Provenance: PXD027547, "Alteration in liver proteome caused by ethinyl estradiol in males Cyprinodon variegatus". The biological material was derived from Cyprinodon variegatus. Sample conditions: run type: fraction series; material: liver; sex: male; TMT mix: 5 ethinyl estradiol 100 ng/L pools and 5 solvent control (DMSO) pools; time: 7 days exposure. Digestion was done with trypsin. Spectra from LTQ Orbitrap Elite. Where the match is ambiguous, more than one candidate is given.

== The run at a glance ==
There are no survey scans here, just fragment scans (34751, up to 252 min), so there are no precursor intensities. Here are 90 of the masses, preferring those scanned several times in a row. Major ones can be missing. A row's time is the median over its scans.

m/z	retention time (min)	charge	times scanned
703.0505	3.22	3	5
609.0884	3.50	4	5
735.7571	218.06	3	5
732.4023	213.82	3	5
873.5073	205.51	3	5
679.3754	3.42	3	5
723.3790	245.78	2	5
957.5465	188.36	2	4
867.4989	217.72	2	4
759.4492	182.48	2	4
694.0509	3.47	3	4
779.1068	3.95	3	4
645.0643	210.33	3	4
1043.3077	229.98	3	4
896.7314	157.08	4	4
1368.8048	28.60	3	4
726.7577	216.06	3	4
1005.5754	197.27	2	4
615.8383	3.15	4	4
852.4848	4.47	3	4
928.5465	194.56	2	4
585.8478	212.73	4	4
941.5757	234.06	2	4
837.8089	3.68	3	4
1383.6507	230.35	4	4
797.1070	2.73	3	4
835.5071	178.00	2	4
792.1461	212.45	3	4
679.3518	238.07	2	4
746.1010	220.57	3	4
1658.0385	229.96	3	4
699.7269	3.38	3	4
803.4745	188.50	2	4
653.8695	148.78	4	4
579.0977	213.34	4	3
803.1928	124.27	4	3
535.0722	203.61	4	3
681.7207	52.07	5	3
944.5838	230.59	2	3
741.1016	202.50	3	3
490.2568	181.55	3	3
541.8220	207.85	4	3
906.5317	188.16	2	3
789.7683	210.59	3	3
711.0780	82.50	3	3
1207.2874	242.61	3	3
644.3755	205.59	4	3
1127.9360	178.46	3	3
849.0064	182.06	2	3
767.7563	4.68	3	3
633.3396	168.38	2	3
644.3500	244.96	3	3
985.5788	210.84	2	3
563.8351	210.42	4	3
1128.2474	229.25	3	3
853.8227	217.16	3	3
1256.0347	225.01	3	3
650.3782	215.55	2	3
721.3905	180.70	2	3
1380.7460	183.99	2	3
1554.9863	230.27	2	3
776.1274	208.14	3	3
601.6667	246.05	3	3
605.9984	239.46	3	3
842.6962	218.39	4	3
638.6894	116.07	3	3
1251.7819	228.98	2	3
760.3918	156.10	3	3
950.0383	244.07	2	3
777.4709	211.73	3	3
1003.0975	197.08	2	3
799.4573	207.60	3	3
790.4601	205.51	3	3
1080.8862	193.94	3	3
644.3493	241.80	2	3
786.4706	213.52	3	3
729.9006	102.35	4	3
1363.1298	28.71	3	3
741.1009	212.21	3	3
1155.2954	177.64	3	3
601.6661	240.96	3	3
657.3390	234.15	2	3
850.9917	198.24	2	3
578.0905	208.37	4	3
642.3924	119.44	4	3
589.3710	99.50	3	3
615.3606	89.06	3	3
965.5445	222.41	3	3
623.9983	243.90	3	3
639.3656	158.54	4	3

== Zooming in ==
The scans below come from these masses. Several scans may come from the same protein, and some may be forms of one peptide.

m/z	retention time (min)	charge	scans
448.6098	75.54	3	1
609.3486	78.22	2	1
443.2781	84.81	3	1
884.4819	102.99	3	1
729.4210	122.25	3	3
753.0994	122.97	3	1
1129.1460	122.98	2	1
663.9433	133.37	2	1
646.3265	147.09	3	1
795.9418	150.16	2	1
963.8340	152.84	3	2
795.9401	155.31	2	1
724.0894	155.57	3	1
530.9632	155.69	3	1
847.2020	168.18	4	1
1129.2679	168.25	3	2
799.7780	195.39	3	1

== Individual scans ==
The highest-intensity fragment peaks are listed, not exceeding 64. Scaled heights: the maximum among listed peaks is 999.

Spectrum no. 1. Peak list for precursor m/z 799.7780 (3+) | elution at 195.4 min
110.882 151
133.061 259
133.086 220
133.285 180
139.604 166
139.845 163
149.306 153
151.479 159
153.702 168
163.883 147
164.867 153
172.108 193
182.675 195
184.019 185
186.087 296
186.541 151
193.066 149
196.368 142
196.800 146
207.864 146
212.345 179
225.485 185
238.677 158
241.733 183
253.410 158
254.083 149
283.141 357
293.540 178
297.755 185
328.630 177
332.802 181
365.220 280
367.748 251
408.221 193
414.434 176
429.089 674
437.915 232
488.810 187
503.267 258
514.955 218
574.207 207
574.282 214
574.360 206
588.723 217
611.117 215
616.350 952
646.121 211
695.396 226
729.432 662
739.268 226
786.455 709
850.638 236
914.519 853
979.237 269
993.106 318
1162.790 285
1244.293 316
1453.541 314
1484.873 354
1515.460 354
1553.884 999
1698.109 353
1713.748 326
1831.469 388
Likeliest peptide: [TMT6plex]-DASLLGQVVLGSSSGPGQGLLVN
How sure: 85%
Ion assignments:
- 133.061: y1
- 283.141: int(PGQ)
- 503.267: b3
- 616.350: b4
- 729.432: b5
- 786.455: b6
- 914.519: b7

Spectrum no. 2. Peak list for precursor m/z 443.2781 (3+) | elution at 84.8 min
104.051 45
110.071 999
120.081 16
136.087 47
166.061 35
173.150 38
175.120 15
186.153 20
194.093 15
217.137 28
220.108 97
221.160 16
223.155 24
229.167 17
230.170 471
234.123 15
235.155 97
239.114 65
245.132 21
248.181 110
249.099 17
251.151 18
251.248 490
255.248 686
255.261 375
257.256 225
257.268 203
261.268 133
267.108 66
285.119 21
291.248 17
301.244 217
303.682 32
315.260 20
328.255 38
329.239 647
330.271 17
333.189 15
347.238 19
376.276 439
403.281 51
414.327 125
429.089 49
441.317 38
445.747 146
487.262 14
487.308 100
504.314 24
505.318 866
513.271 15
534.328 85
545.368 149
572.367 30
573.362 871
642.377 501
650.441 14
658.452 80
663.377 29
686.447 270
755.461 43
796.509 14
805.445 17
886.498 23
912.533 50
Likeliest peptide: [TMT6plex]-VLMLHEK[TMT6plex]
How sure: 99%
Ion assignments:
- 104.051: imm M
- 110.071: imm H
- 217.137: int(LM-CO)
- 223.155: int(LH-CO)
- 230.170: intact tag
- 239.114: int(HE-CO)
- 245.132: int(LM)
- 249.099: int(HE-H2O)
- 251.151: int(LH)
- 267.108: int(HE)
- 301.244: a1
- 329.239: b1
- 376.276: y1
- 414.327: a2
- 487.308: y2-H2O
- 505.318: y2
- 545.368: a3
- 573.362: b3
- 642.377: y3
- 658.452: a4
- 686.447: b4
- 755.461: y4
- 886.498: y5

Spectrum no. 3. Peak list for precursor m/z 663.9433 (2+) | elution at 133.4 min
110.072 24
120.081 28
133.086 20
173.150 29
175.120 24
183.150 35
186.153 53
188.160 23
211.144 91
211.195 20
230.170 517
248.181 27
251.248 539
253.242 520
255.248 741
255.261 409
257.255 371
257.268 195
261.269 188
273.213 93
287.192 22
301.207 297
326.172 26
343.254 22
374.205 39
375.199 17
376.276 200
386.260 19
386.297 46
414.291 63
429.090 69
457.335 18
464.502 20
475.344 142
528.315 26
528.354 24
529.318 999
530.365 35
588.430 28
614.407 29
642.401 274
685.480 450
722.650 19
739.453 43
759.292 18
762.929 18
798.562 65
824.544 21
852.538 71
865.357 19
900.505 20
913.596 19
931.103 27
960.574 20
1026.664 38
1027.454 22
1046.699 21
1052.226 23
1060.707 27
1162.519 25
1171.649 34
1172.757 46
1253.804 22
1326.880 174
Likeliest peptide: [TMT6plex]-AIDIPLVK[TMT6plex]
How sure: 99%
Ion assignments:
- 230.170: intact tag
- 273.213: a1
- 301.207: b1
- 326.172: int(DIP)
- 376.276: y1
- 386.297: a2
- 414.291: b2
- 457.335: y2-H2O
- 475.344: y2
- 529.318: b3
- 588.430: y3
- 614.407: a4
- 642.401: b4
- 685.480: y4
- 739.453: b5
- 798.562: y5
- 824.544: a6
- 852.538: b6
- 913.596: y6
- 1326.880: p

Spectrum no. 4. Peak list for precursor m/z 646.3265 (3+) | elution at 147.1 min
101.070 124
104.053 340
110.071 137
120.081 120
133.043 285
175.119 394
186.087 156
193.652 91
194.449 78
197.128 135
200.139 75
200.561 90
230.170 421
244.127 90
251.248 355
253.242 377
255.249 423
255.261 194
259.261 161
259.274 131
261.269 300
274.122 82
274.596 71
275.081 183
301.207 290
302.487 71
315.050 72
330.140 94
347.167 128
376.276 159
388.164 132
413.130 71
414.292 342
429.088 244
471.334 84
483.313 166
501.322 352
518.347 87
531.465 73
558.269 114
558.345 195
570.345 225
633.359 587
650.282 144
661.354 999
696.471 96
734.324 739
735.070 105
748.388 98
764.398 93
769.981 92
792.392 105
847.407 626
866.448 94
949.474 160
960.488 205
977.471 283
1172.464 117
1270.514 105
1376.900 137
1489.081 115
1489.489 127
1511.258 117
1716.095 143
Likeliest peptide: [TMT6plex]-AISC[Carbamidomethyl]MGQIIC[Carbamidomethyl]NLGDR
How sure: 99%
Ion assignments:
- 101.070: imm Q
- 104.053: imm M
- 133.043: imm C(cam)
- 175.119: y1
- 230.170: intact tag
- 301.207: b1
- 330.140: y3-NH3
- 347.167: y3
- 388.164: int(IC[Carbamidomethyl]N)
- 414.292: b2
- 483.313: b3-H2O
- 501.322: b3
- 633.359: a4
- 661.354: b4
- 734.324: y6
- 764.398: a5
- 792.392: b5
- 847.407: y7
- 949.474: a7
- 960.488: y8
- 977.471: b7

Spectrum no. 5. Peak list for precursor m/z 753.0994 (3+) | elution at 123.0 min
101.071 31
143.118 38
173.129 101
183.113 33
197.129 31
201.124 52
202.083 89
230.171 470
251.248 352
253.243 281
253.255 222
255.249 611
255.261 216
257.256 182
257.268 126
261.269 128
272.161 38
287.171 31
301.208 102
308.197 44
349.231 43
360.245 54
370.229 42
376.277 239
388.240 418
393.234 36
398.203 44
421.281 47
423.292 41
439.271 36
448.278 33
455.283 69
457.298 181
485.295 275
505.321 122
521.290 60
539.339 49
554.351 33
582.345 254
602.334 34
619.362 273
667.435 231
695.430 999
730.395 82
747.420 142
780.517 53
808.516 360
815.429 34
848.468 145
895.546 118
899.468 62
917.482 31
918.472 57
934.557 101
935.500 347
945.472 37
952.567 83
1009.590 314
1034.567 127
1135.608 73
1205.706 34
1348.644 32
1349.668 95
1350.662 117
Likeliest peptide: [TMT6plex]-ASPPLLSGGLTVSTQNEK[TMT6plex]
How sure: 99%
Ion assignments:
- 101.071: imm Q
- 173.129: int(LS-CO)
- 183.113: int(LS-H2O)
- 201.124: int(LS)
- 202.083: int(SGG)
- 230.171: intact tag
- 272.161: int(GLT)
- 301.208: b1
- 308.197: int(PPL)
- 360.245: a2
- 370.229: b2-H2O
- 376.277: y1
- 388.240: b2
- 421.281: int(PPLL)
- 457.298: a3
- 485.295: b3
- 505.321: y2
- 554.351: a4
- 582.345: b4
- 602.334: y3-NH3
- 619.362: y3
- 667.435: a5
- 695.430: b5
- 730.395: y4-NH3
- 747.420: y4
- 780.517: a6
- 808.516: b6
- 848.468: y5
- 895.546: b7
- 917.482: y6-H2O
- 918.472: y6-NH3
- 934.557: b8-H2O
- 935.500: y6
- 952.567: b8
- 1009.590: b9
- 1034.567: y7
- 1135.608: y8
- 1205.706: b11-H2O

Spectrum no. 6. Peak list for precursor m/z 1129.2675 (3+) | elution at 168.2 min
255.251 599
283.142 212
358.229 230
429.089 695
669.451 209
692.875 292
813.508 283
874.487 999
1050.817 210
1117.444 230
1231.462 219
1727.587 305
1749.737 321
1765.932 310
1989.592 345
Likeliest peptide: [TMT6plex]-QVVLGSSSGPGQGLLVNSWMGDIPEQSGK[TMT6plex]
How sure: 60%
Ion assignments:
- 283.142: int(PGQ)
- 358.229: b1
- 669.451: b4
- 813.508: b6
- 874.487: y6

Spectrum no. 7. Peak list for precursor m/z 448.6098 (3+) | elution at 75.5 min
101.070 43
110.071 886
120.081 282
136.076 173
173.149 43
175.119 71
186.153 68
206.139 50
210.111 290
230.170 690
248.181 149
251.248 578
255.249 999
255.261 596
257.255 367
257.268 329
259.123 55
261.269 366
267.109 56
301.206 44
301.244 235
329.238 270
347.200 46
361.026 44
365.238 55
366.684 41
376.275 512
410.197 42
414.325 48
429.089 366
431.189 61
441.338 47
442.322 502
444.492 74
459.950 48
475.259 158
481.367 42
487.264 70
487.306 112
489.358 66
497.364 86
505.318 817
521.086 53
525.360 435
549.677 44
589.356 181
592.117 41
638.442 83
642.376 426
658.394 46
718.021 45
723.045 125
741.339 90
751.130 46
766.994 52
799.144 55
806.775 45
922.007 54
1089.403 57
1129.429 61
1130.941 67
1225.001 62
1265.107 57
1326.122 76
Compared with scan 2, this peptide measures about 16.00 Da heavier. The peaks in common include that scan's b1, y1, y2 and y3. Moved by the same mass: that scan's b3 to 589.356.
Likeliest peptide: [TMT6plex]-VLM[Oxidation]LHEK[TMT6plex]
How sure: 99%
Ion assignments:
- 110.071: imm H
- 230.170: intact tag
- 301.244: a1
- 329.238: b1
- 376.275: y1
- 414.325: a2
- 442.322: b2
- 487.306: y2-H2O
- 505.318: y2
- 525.360: b3-CH4SO
- 589.356: b3
- 638.442: b4-CH4SO
- 642.376: y3

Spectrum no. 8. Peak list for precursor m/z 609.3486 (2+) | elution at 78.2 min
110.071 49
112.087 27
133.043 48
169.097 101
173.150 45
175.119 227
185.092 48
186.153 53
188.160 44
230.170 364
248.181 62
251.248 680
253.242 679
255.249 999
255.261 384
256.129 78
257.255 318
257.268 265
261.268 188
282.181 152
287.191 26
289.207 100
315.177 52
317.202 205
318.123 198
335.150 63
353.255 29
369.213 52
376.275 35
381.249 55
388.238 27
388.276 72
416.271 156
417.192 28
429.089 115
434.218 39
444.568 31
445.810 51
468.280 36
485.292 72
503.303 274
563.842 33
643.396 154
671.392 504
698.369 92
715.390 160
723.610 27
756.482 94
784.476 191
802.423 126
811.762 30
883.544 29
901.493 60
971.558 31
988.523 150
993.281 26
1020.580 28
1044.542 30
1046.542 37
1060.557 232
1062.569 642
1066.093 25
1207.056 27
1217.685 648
Likeliest peptide: [TMT6plex]-SVSPALVC[Carbamidomethyl]R
How sure: 99%
Ion assignments:
- 112.087: imm R-NH3
- 133.043: imm C(cam)
- 175.119: y1
- 230.170: intact tag
- 256.129: int(SPA)
- 282.181: int(PAL)
- 289.207: a1
- 317.202: b1
- 318.123: y2-NH3
- 335.150: y2
- 369.213: int(SPAL)
- 381.249: int(PALV)
- 388.276: a2
- 416.271: b2
- 417.192: y3-NH3
- 434.218: y3
- 485.292: b3-H2O
- 503.303: b3
- 643.396: a5
- 671.392: b5
- 698.369: y6-NH3
- 715.390: y6
- 756.482: a6
- 784.476: b6
- 802.423: y7
- 883.544: b7
- 901.493: y8
- 1217.685: p

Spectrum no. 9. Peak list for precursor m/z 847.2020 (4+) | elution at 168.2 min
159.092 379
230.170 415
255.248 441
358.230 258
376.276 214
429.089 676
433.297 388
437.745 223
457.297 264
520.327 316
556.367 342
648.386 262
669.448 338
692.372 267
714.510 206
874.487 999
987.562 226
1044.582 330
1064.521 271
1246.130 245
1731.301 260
Likeliest peptide: [TMT6plex]-QVVLGSSSGPGQGLLVNSWMGDIPEQSGK[TMT6plex]
How sure: 90%
Ion assignments:
- 159.092: imm W
- 230.170: intact tag
- 358.230: b1
- 376.276: y1
- 433.297: y2
- 437.745: y6++
- 457.297: b2
- 520.327: y3
- 556.367: b3
- 648.386: y4
- 669.448: b4
- 874.487: y6
- 987.562: b8
- 1044.582: b9

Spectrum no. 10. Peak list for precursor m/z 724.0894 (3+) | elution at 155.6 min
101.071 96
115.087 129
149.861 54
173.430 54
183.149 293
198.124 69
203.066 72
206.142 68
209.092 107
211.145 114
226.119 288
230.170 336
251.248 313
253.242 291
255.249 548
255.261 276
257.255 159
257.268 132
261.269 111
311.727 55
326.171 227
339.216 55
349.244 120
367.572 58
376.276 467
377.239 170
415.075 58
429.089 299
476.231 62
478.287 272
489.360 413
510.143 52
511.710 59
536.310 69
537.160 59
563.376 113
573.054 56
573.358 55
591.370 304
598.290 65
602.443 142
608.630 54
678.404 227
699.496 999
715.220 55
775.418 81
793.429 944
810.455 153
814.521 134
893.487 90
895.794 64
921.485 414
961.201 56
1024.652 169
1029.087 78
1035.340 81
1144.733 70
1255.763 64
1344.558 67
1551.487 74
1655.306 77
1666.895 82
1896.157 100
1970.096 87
Likeliest peptide: [TMT6plex]-FTISDQPQPIDPLLK[TMT6plex]
How sure: 99%
Ion assignments:
- 101.071: imm Q
- 183.149: int(PI-CO)
- 198.124: int(QP-CO)
- 203.066: int(SD)
- 211.145: int(PI)
- 226.119: int(QP)
- 230.170: intact tag
- 326.171: int(PID)
- 349.244: a1
- 376.276: y1
- 377.239: b1
- 478.287: b2
- 489.360: y2
- 536.310: int(PIDPL)
- 563.376: a3
- 573.358: b3-H2O
- 591.370: b3
- 602.443: y3
- 678.404: b4
- 699.496: y4
- 775.418: b5-H2O
- 793.429: b5
- 814.521: y5
- 893.487: a6
- 921.485: b6
- 1024.652: y7

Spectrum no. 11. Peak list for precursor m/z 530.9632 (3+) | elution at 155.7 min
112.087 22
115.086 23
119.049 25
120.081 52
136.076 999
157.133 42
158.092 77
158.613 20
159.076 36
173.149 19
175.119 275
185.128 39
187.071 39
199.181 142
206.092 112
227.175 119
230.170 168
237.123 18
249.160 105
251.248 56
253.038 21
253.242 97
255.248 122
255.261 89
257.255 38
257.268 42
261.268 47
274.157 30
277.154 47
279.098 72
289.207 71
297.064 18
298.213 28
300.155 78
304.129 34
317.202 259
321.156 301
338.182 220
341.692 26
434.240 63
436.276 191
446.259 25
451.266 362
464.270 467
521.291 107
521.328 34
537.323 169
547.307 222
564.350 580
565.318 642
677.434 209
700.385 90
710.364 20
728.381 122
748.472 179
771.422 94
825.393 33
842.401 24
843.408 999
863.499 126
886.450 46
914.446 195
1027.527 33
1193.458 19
Likeliest peptide: [TMT6plex]-SFTYDALLLYR
How sure: 99%
Ion assignments:
- 112.087: imm R-NH3
- 120.081: imm F
- 136.076: imm Y
- 157.133: int(AL-CO)
- 158.092: y1-NH3
- 159.076: int(DA-CO)
- 175.119: y1
- 185.128: int(AL)
- 187.071: int(DA)
- 199.181: int(LL-CO)
- 227.175: int(LL)
- 230.170: intact tag
- 249.160: int(LY-CO)
- 277.154: int(LY)
- 279.098: int(YD)
- 289.207: a1
- 298.213: int(ALL)
- 300.155: int(DAL)
- 317.202: b1
- 321.156: y2-NH3
- 338.182: y2
- 434.240: y3-NH3
- 436.276: a2
- 446.259: b2-H2O
- 451.266: y3
- 464.270: b2
- 537.323: a3
- 547.307: b3-H2O
- 564.350: y4
- 565.318: b3
- 677.434: y5
- 700.385: a4
- 710.364: b4-H2O
- 728.381: b4
- 748.472: y6
- 825.393: b5-H2O
- 843.408: b5
- 863.499: y7
- 886.450: a6
- 914.446: b6
- 1027.527: b7

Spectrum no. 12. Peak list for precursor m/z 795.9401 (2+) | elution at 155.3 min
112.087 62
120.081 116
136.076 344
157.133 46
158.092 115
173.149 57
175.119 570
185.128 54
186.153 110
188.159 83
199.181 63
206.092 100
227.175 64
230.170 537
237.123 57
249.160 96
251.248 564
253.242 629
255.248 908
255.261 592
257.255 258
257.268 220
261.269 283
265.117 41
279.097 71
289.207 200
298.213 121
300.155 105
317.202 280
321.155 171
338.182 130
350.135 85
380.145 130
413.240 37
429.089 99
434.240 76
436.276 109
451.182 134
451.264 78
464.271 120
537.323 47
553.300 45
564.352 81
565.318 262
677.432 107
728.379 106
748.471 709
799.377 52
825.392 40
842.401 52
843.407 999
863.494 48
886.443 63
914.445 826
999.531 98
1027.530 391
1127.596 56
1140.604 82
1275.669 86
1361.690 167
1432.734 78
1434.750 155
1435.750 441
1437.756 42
Same neutral mass as scan 11, in a different charge state and at about the same time. The peaks in common include scan 11's b7, y1, y2, y3, y4, y5, y6 and y7.
Likeliest peptide: [TMT6plex]-SFTYDALLLYR
How sure: 99%
Ion assignments:
- 112.087: imm R-NH3
- 120.081: imm F
- 136.076: imm Y
- 157.133: int(AL-CO)
- 158.092: y1-NH3
- 175.119: y1
- 185.128: int(AL)
- 199.181: int(LL-CO)
- 227.175: int(LL)
- 230.170: intact tag
- 237.123: int(TY-CO)
- 265.117: int(TY)
- 279.097: int(YD)
- 289.207: a1
- 298.213: int(ALL)
- 300.155: int(DAL)
- 317.202: b1
- 321.155: y2-NH3
- 338.182: y2
- 350.135: int(YDA)
- 380.145: int(TYD)
- 413.240: int(DALL)
- 434.240: y3-NH3
- 436.276: a2
- 451.182: int(TYDA)
- 451.264: y3
- 464.271: b2
- 537.323: a3
- 564.352: y4
- 565.318: b3
- 677.432: y5
- 728.379: b4
- 748.471: y6
- 825.392: b5-H2O
- 843.407: b5
- 863.494: y7
- 914.445: b6
- 999.531: a7
- 1027.530: b7
- 1127.596: y9
- 1140.604: b8

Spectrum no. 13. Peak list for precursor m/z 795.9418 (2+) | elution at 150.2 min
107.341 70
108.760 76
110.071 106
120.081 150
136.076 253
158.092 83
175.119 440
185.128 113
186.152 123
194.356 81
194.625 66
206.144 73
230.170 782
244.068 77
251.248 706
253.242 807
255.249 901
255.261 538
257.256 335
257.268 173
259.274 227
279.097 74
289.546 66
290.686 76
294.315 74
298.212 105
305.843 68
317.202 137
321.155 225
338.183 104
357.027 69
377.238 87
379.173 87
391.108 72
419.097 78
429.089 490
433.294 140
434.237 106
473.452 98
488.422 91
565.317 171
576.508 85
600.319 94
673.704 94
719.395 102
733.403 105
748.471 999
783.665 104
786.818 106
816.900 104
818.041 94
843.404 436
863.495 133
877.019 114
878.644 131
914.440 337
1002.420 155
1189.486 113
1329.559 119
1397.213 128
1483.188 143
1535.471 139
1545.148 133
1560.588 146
The same neutral mass as scan 11, at another charge, but 6 min earlier. The peaks in common include scan 11's b1, b3, b5, b6, y1, y2, y6 and y7.
Likeliest peptide: [TMT6plex]-SFTYDALLLYR
How sure: 99%
Ion assignments:
- 120.081: imm F
- 136.076: imm Y
- 158.092: y1-NH3
- 175.119: y1
- 230.170: intact tag
- 298.212: int(ALL)
- 317.202: b1
- 321.155: y2-NH3
- 338.183: y2
- 434.237: y3-NH3
- 565.317: b3
- 748.471: y6
- 843.404: b5
- 863.495: y7
- 914.440: b6

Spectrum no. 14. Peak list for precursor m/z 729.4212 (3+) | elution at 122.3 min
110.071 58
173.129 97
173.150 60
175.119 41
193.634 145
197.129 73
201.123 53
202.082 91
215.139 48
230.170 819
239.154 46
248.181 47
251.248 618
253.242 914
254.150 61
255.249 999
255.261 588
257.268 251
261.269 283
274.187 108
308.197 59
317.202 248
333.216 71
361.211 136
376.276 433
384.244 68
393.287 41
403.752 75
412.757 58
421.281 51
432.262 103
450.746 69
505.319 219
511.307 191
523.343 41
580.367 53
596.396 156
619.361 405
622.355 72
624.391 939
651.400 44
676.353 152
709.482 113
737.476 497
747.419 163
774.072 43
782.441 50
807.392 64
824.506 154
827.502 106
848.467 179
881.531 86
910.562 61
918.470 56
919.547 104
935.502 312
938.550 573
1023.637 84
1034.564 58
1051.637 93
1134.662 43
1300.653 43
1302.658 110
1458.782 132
Relative to scan 5, the neutral mass is about 71.03 Da lighter. Shared peaks include that scan's y1, y2, y3, y4, y5, y6 and y7. Shifted by that mass: that scan's b2 to 317.202 (b1 here), b4 to 511.307 (b3 here), b5 to 624.391 (b4 here), b6 to 737.476 (b5 here), b7 to 824.506 (b6 here).
Likeliest peptide: [TMT6plex]-SPPLLSGGLTVSTQNEK[TMT6plex]
How sure: 99%
Ion assignments:
- 202.082: int(SGG)
- 230.170: intact tag
- 308.197: int(PPL)
- 317.202: b1
- 376.276: y1
- 421.281: int(PPLL)
- 505.319: y2
- 511.307: b3
- 596.396: a4
- 619.361: y3
- 624.391: b4
- 709.482: a5
- 737.476: b5
- 747.419: y4
- 824.506: b6
- 848.467: y5
- 881.531: b7
- 918.470: y6-NH3
- 935.502: y6
- 938.550: b8
- 1023.637: a9
- 1034.564: y7
- 1051.637: b9
- 1134.662: b10-H2O

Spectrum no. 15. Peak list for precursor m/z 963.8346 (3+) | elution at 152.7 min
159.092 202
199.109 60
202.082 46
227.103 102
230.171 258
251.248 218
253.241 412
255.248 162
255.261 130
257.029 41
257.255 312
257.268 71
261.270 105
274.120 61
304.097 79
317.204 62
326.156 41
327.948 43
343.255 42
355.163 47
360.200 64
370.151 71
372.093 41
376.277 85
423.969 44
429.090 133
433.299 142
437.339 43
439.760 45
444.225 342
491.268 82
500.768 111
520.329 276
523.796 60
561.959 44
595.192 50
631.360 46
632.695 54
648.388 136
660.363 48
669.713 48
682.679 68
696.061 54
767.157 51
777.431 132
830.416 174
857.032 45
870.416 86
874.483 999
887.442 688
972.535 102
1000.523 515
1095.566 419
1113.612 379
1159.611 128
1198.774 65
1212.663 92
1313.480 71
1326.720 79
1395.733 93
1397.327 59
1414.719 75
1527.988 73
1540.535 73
Against scan 9, this peptide measures about 496.30 Da lighter. The peaks in common include that scan's y1, y2, y3, y4 and y6. Shifted by that mass: that scan's b8 to 491.268 (b3 here).
Likeliest peptide: [TMT6plex]-SSSGPGQGLLVNSWMGDIPEQSGK[TMT6plex]
How sure: 99%
Ion assignments:
- 159.092: imm W
- 199.109: int(PE-CO)
- 202.082: int(NS)
- 227.103: int(PE)
- 230.171: intact tag
- 274.120: int(SW)
- 304.097: int(MGD)
- 317.204: b1
- 355.163: int(PEQ)
- 376.277: y1
- 433.299: y2
- 491.268: b3
- 520.329: y3
- 631.360: y4-NH3
- 648.388: y4
- 777.431: y5
- 830.416: b7
- 870.416: b8-NH3
- 874.483: y6
- 887.442: b8
- 972.535: a9
- 1000.523: b9
- 1113.612: b10
- 1159.611: y9
- 1212.663: b11
- 1326.720: b12
- 1395.733: b13-H2O

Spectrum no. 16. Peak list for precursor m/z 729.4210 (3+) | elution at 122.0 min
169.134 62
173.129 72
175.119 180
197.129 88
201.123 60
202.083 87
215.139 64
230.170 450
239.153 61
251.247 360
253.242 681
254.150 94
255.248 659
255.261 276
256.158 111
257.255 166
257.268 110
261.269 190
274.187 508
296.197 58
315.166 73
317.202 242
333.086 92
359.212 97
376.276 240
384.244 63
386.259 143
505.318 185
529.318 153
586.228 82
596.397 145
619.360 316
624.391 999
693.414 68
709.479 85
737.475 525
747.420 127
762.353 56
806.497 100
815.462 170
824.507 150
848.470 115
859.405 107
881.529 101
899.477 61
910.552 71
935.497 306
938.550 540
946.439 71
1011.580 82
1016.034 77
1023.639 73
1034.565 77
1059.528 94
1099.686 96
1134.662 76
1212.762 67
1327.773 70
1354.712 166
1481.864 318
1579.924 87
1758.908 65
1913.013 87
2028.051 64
Same precursor as scan 14 and at about the same time. Shared peaks include that scan's b8, y1, y2, y3, y4, y5, y6 and y7.
Likeliest peptide: [TMT6plex]-SPPLLSGGLTVSTQNEK[TMT6plex]
How sure: 99%
Ion assignments:
- 202.083: int(SGG)
- 230.170: intact tag
- 315.166: int(LSGG)
- 317.202: b1
- 376.276: y1
- 386.259: a2
- 505.318: y2
- 596.397: a4
- 619.360: y3
- 624.391: b4
- 709.479: a5
- 737.475: b5
- 747.420: y4
- 806.497: b6-H2O
- 824.507: b6
- 848.470: y5
- 881.529: b7
- 910.552: a8
- 935.497: y6
- 938.550: b8
- 1034.565: y7
- 1134.662: b10-H2O

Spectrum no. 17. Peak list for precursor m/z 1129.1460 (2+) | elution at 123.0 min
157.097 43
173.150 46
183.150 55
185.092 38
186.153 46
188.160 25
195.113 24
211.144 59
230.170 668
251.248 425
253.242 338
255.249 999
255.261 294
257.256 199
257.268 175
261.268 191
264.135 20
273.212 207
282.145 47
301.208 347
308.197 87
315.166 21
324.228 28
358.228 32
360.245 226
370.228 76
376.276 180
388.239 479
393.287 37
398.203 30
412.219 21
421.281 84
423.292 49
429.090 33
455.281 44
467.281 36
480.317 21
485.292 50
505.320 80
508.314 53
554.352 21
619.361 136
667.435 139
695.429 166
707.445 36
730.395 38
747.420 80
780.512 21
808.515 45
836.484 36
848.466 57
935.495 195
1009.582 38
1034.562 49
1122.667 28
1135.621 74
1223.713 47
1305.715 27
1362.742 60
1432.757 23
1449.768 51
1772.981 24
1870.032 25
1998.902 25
The same neutral mass as scan 5, in a different charge state and at about the same time. Shared peaks include that scan's y1, y2, y3, y4, y5, y6, y7 and y8.
Likeliest peptide: [TMT6plex]-ASPPLLSGGLTVSTQNEK[TMT6plex]
How sure: 99%
Ion assignments:
- 230.170: intact tag
- 264.135: int(SPP-H2O)
- 273.212: a1
- 282.145: int(SPP)
- 301.208: b1
- 308.197: int(PPL)
- 315.166: int(LSGG)
- 324.228: int(PLL)
- 360.245: a2
- 370.228: b2-H2O
- 376.276: y1
- 388.239: b2
- 421.281: int(PPLL)
- 467.281: b3-H2O
- 485.292: b3
- 505.320: y2
- 508.314: int(PPLLS)
- 619.361: y3
- 667.435: a5
- 695.429: b5
- 730.395: y4-NH3
- 747.420: y4
- 808.515: b6
- 848.466: y5
- 935.495: y6
- 1009.582: b9
- 1034.562: y7
- 1122.667: b10
- 1135.621: y8
- 1223.713: b11
- 1305.715: y10
- 1362.742: y11
- 1432.757: y12-NH3
- 1449.768: y12
- 1772.981: y15
- 1870.032: y16

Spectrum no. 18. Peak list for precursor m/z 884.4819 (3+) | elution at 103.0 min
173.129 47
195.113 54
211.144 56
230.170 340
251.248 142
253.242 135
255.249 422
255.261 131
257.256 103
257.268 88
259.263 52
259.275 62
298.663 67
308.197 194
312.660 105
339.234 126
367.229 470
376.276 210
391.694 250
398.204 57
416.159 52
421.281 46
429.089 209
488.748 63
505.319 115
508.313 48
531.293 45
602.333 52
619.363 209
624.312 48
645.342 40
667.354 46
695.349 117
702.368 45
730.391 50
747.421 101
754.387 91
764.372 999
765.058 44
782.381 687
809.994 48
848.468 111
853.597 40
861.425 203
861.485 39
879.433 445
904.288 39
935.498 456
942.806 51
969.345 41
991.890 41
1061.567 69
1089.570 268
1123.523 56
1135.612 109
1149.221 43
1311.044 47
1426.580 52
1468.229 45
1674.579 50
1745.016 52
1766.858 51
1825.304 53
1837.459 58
Relative to scan 17, the neutral mass is about 394.15 Da heavier. Shared peaks include scan 17's y1, y2, y3, y4, y5, y6 and y8. Moved by the same mass: that scan's b1 to 695.349 (b4 here), b2 to 782.381 (b5 here), b3 to 879.433 (b6 here), b5 to 1089.570 (b8 here).
Likeliest peptide: [TMT6plex]-HPC[Carbamidomethyl]ASPPLLSGGLTVSTQNEK[TMT6plex]
How sure: 99%
Ion assignments:
- 195.113: int(PP)
- 211.144: int(PL)
- 230.170: intact tag
- 308.197: int(PPL)
- 312.660: b3++
- 339.234: a1
- 367.229: b1
- 376.276: y1
- 391.694: b5++
- 416.159: int(PC[Carbamidomethyl]AS)
- 421.281: int(PPLL)
- 488.748: b7++
- 505.319: y2
- 508.313: int(PPLLS)
- 602.333: y3-NH3
- 619.363: y3
- 624.312: b3
- 645.342: b10++
- 667.354: a4
- 695.349: b4
- 702.368: b12++
- 730.391: y4-NH3
- 747.421: y4
- 754.387: a5
- 764.372: b5-H2O
- 782.381: b5
- 848.468: y5
- 861.425: b6-H2O
- 879.433: b6
- 935.498: y6
- 1089.570: b8
- 1135.612: y8

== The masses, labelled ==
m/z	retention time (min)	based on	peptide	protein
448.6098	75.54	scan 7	[TMT6plex]-VLM[Oxidation]LHEK[TMT6plex]	Uncharacterized protein (A0A3Q2EGV0)
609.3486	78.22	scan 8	[TMT6plex]-SVSPALVC[Carbamidomethyl]R	Cullin-associated and neddylation-dissociated 1 (A0A3Q2GPY2)
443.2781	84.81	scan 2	[TMT6plex]-VLMLHEK[TMT6plex]	Uncharacterized protein (A0A3Q2EGV0)
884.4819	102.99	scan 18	[TMT6plex]-HPC[Carbamidomethyl]ASPPLLSGGLTVSTQNEK[TMT6plex]	Ependymin-like (A0A3Q2CNJ9)
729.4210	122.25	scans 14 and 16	[TMT6plex]-SPPLLSGGLTVSTQNEK[TMT6plex]	Ependymin-like (A0A3Q2CNJ9)
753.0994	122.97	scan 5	[TMT6plex]-ASPPLLSGGLTVSTQNEK[TMT6plex]	Ependymin-like (A0A3Q2CNJ9)
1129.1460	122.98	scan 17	[TMT6plex]-ASPPLLSGGLTVSTQNEK[TMT6plex]	Ependymin-like (A0A3Q2CNJ9)
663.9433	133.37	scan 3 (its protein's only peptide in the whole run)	[TMT6plex]-AIDIPLVK[TMT6plex]	PRO8NT domain-containing protein (A0A3Q2DZD3) (rests on one peptide)
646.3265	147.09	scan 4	[TMT6plex]-AISC[Carbamidomethyl]MGQIIC[Carbamidomethyl]NLGDR	Cullin-associated and neddylation-dissociated 1 (A0A3Q2GPY2)
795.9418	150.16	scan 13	[TMT6plex]-SFTYDALLLYR	Ependymin-like (A0A3Q2CNJ9)
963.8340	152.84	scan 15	[TMT6plex]-SSSGPGQGLLVNSWMGDIPEQSGK[TMT6plex]	Ependymin-like (A0A3Q2CNJ9)
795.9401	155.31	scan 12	[TMT6plex]-SFTYDALLLYR	Ependymin-like (A0A3Q2CNJ9)
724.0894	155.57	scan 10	[TMT6plex]-FTISDQPQPIDPLLK[TMT6plex]	Cullin-associated and neddylation-dissociated 1 (A0A3Q2GPY2)
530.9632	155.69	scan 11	[TMT6plex]-SFTYDALLLYR	Ependymin-like (A0A3Q2CNJ9)
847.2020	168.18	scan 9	[TMT6plex]-QVVLGSSSGPGQGLLVNSWMGDIPEQSGK[TMT6plex]	Ependymin-like (A0A3Q2CNJ9)
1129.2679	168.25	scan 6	[TMT6plex]-QVVLGSSSGPGQGLLVNSWMGDIPEQSGK[TMT6plex] (uncertain)	Ependymin-like (A0A3Q2CNJ9), if the peptide is right
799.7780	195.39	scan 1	[TMT6plex]-DASLLGQVVLGSSSGPGQGLLVN	Ependymin-like (A0A3Q2CNJ9)

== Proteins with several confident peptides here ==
- Scans 1, 5, 9, 11, 12, 13, 14, 15, 16, 17 and 18: 7 peptides of Ependymin-like (A0A3Q2CNJ9). These scans cover residues 20-40, 68-78 and 109-143 of its 214 residues. Scan 6 may belong here too.
- Scans 4, 8 and 10: 3 peptides of Cullin-associated and neddylation-dissociated 1 (A0A3Q2GPY2). These scans cover residues 374-382, 593-607 and 995-1009 of its 1234 residues.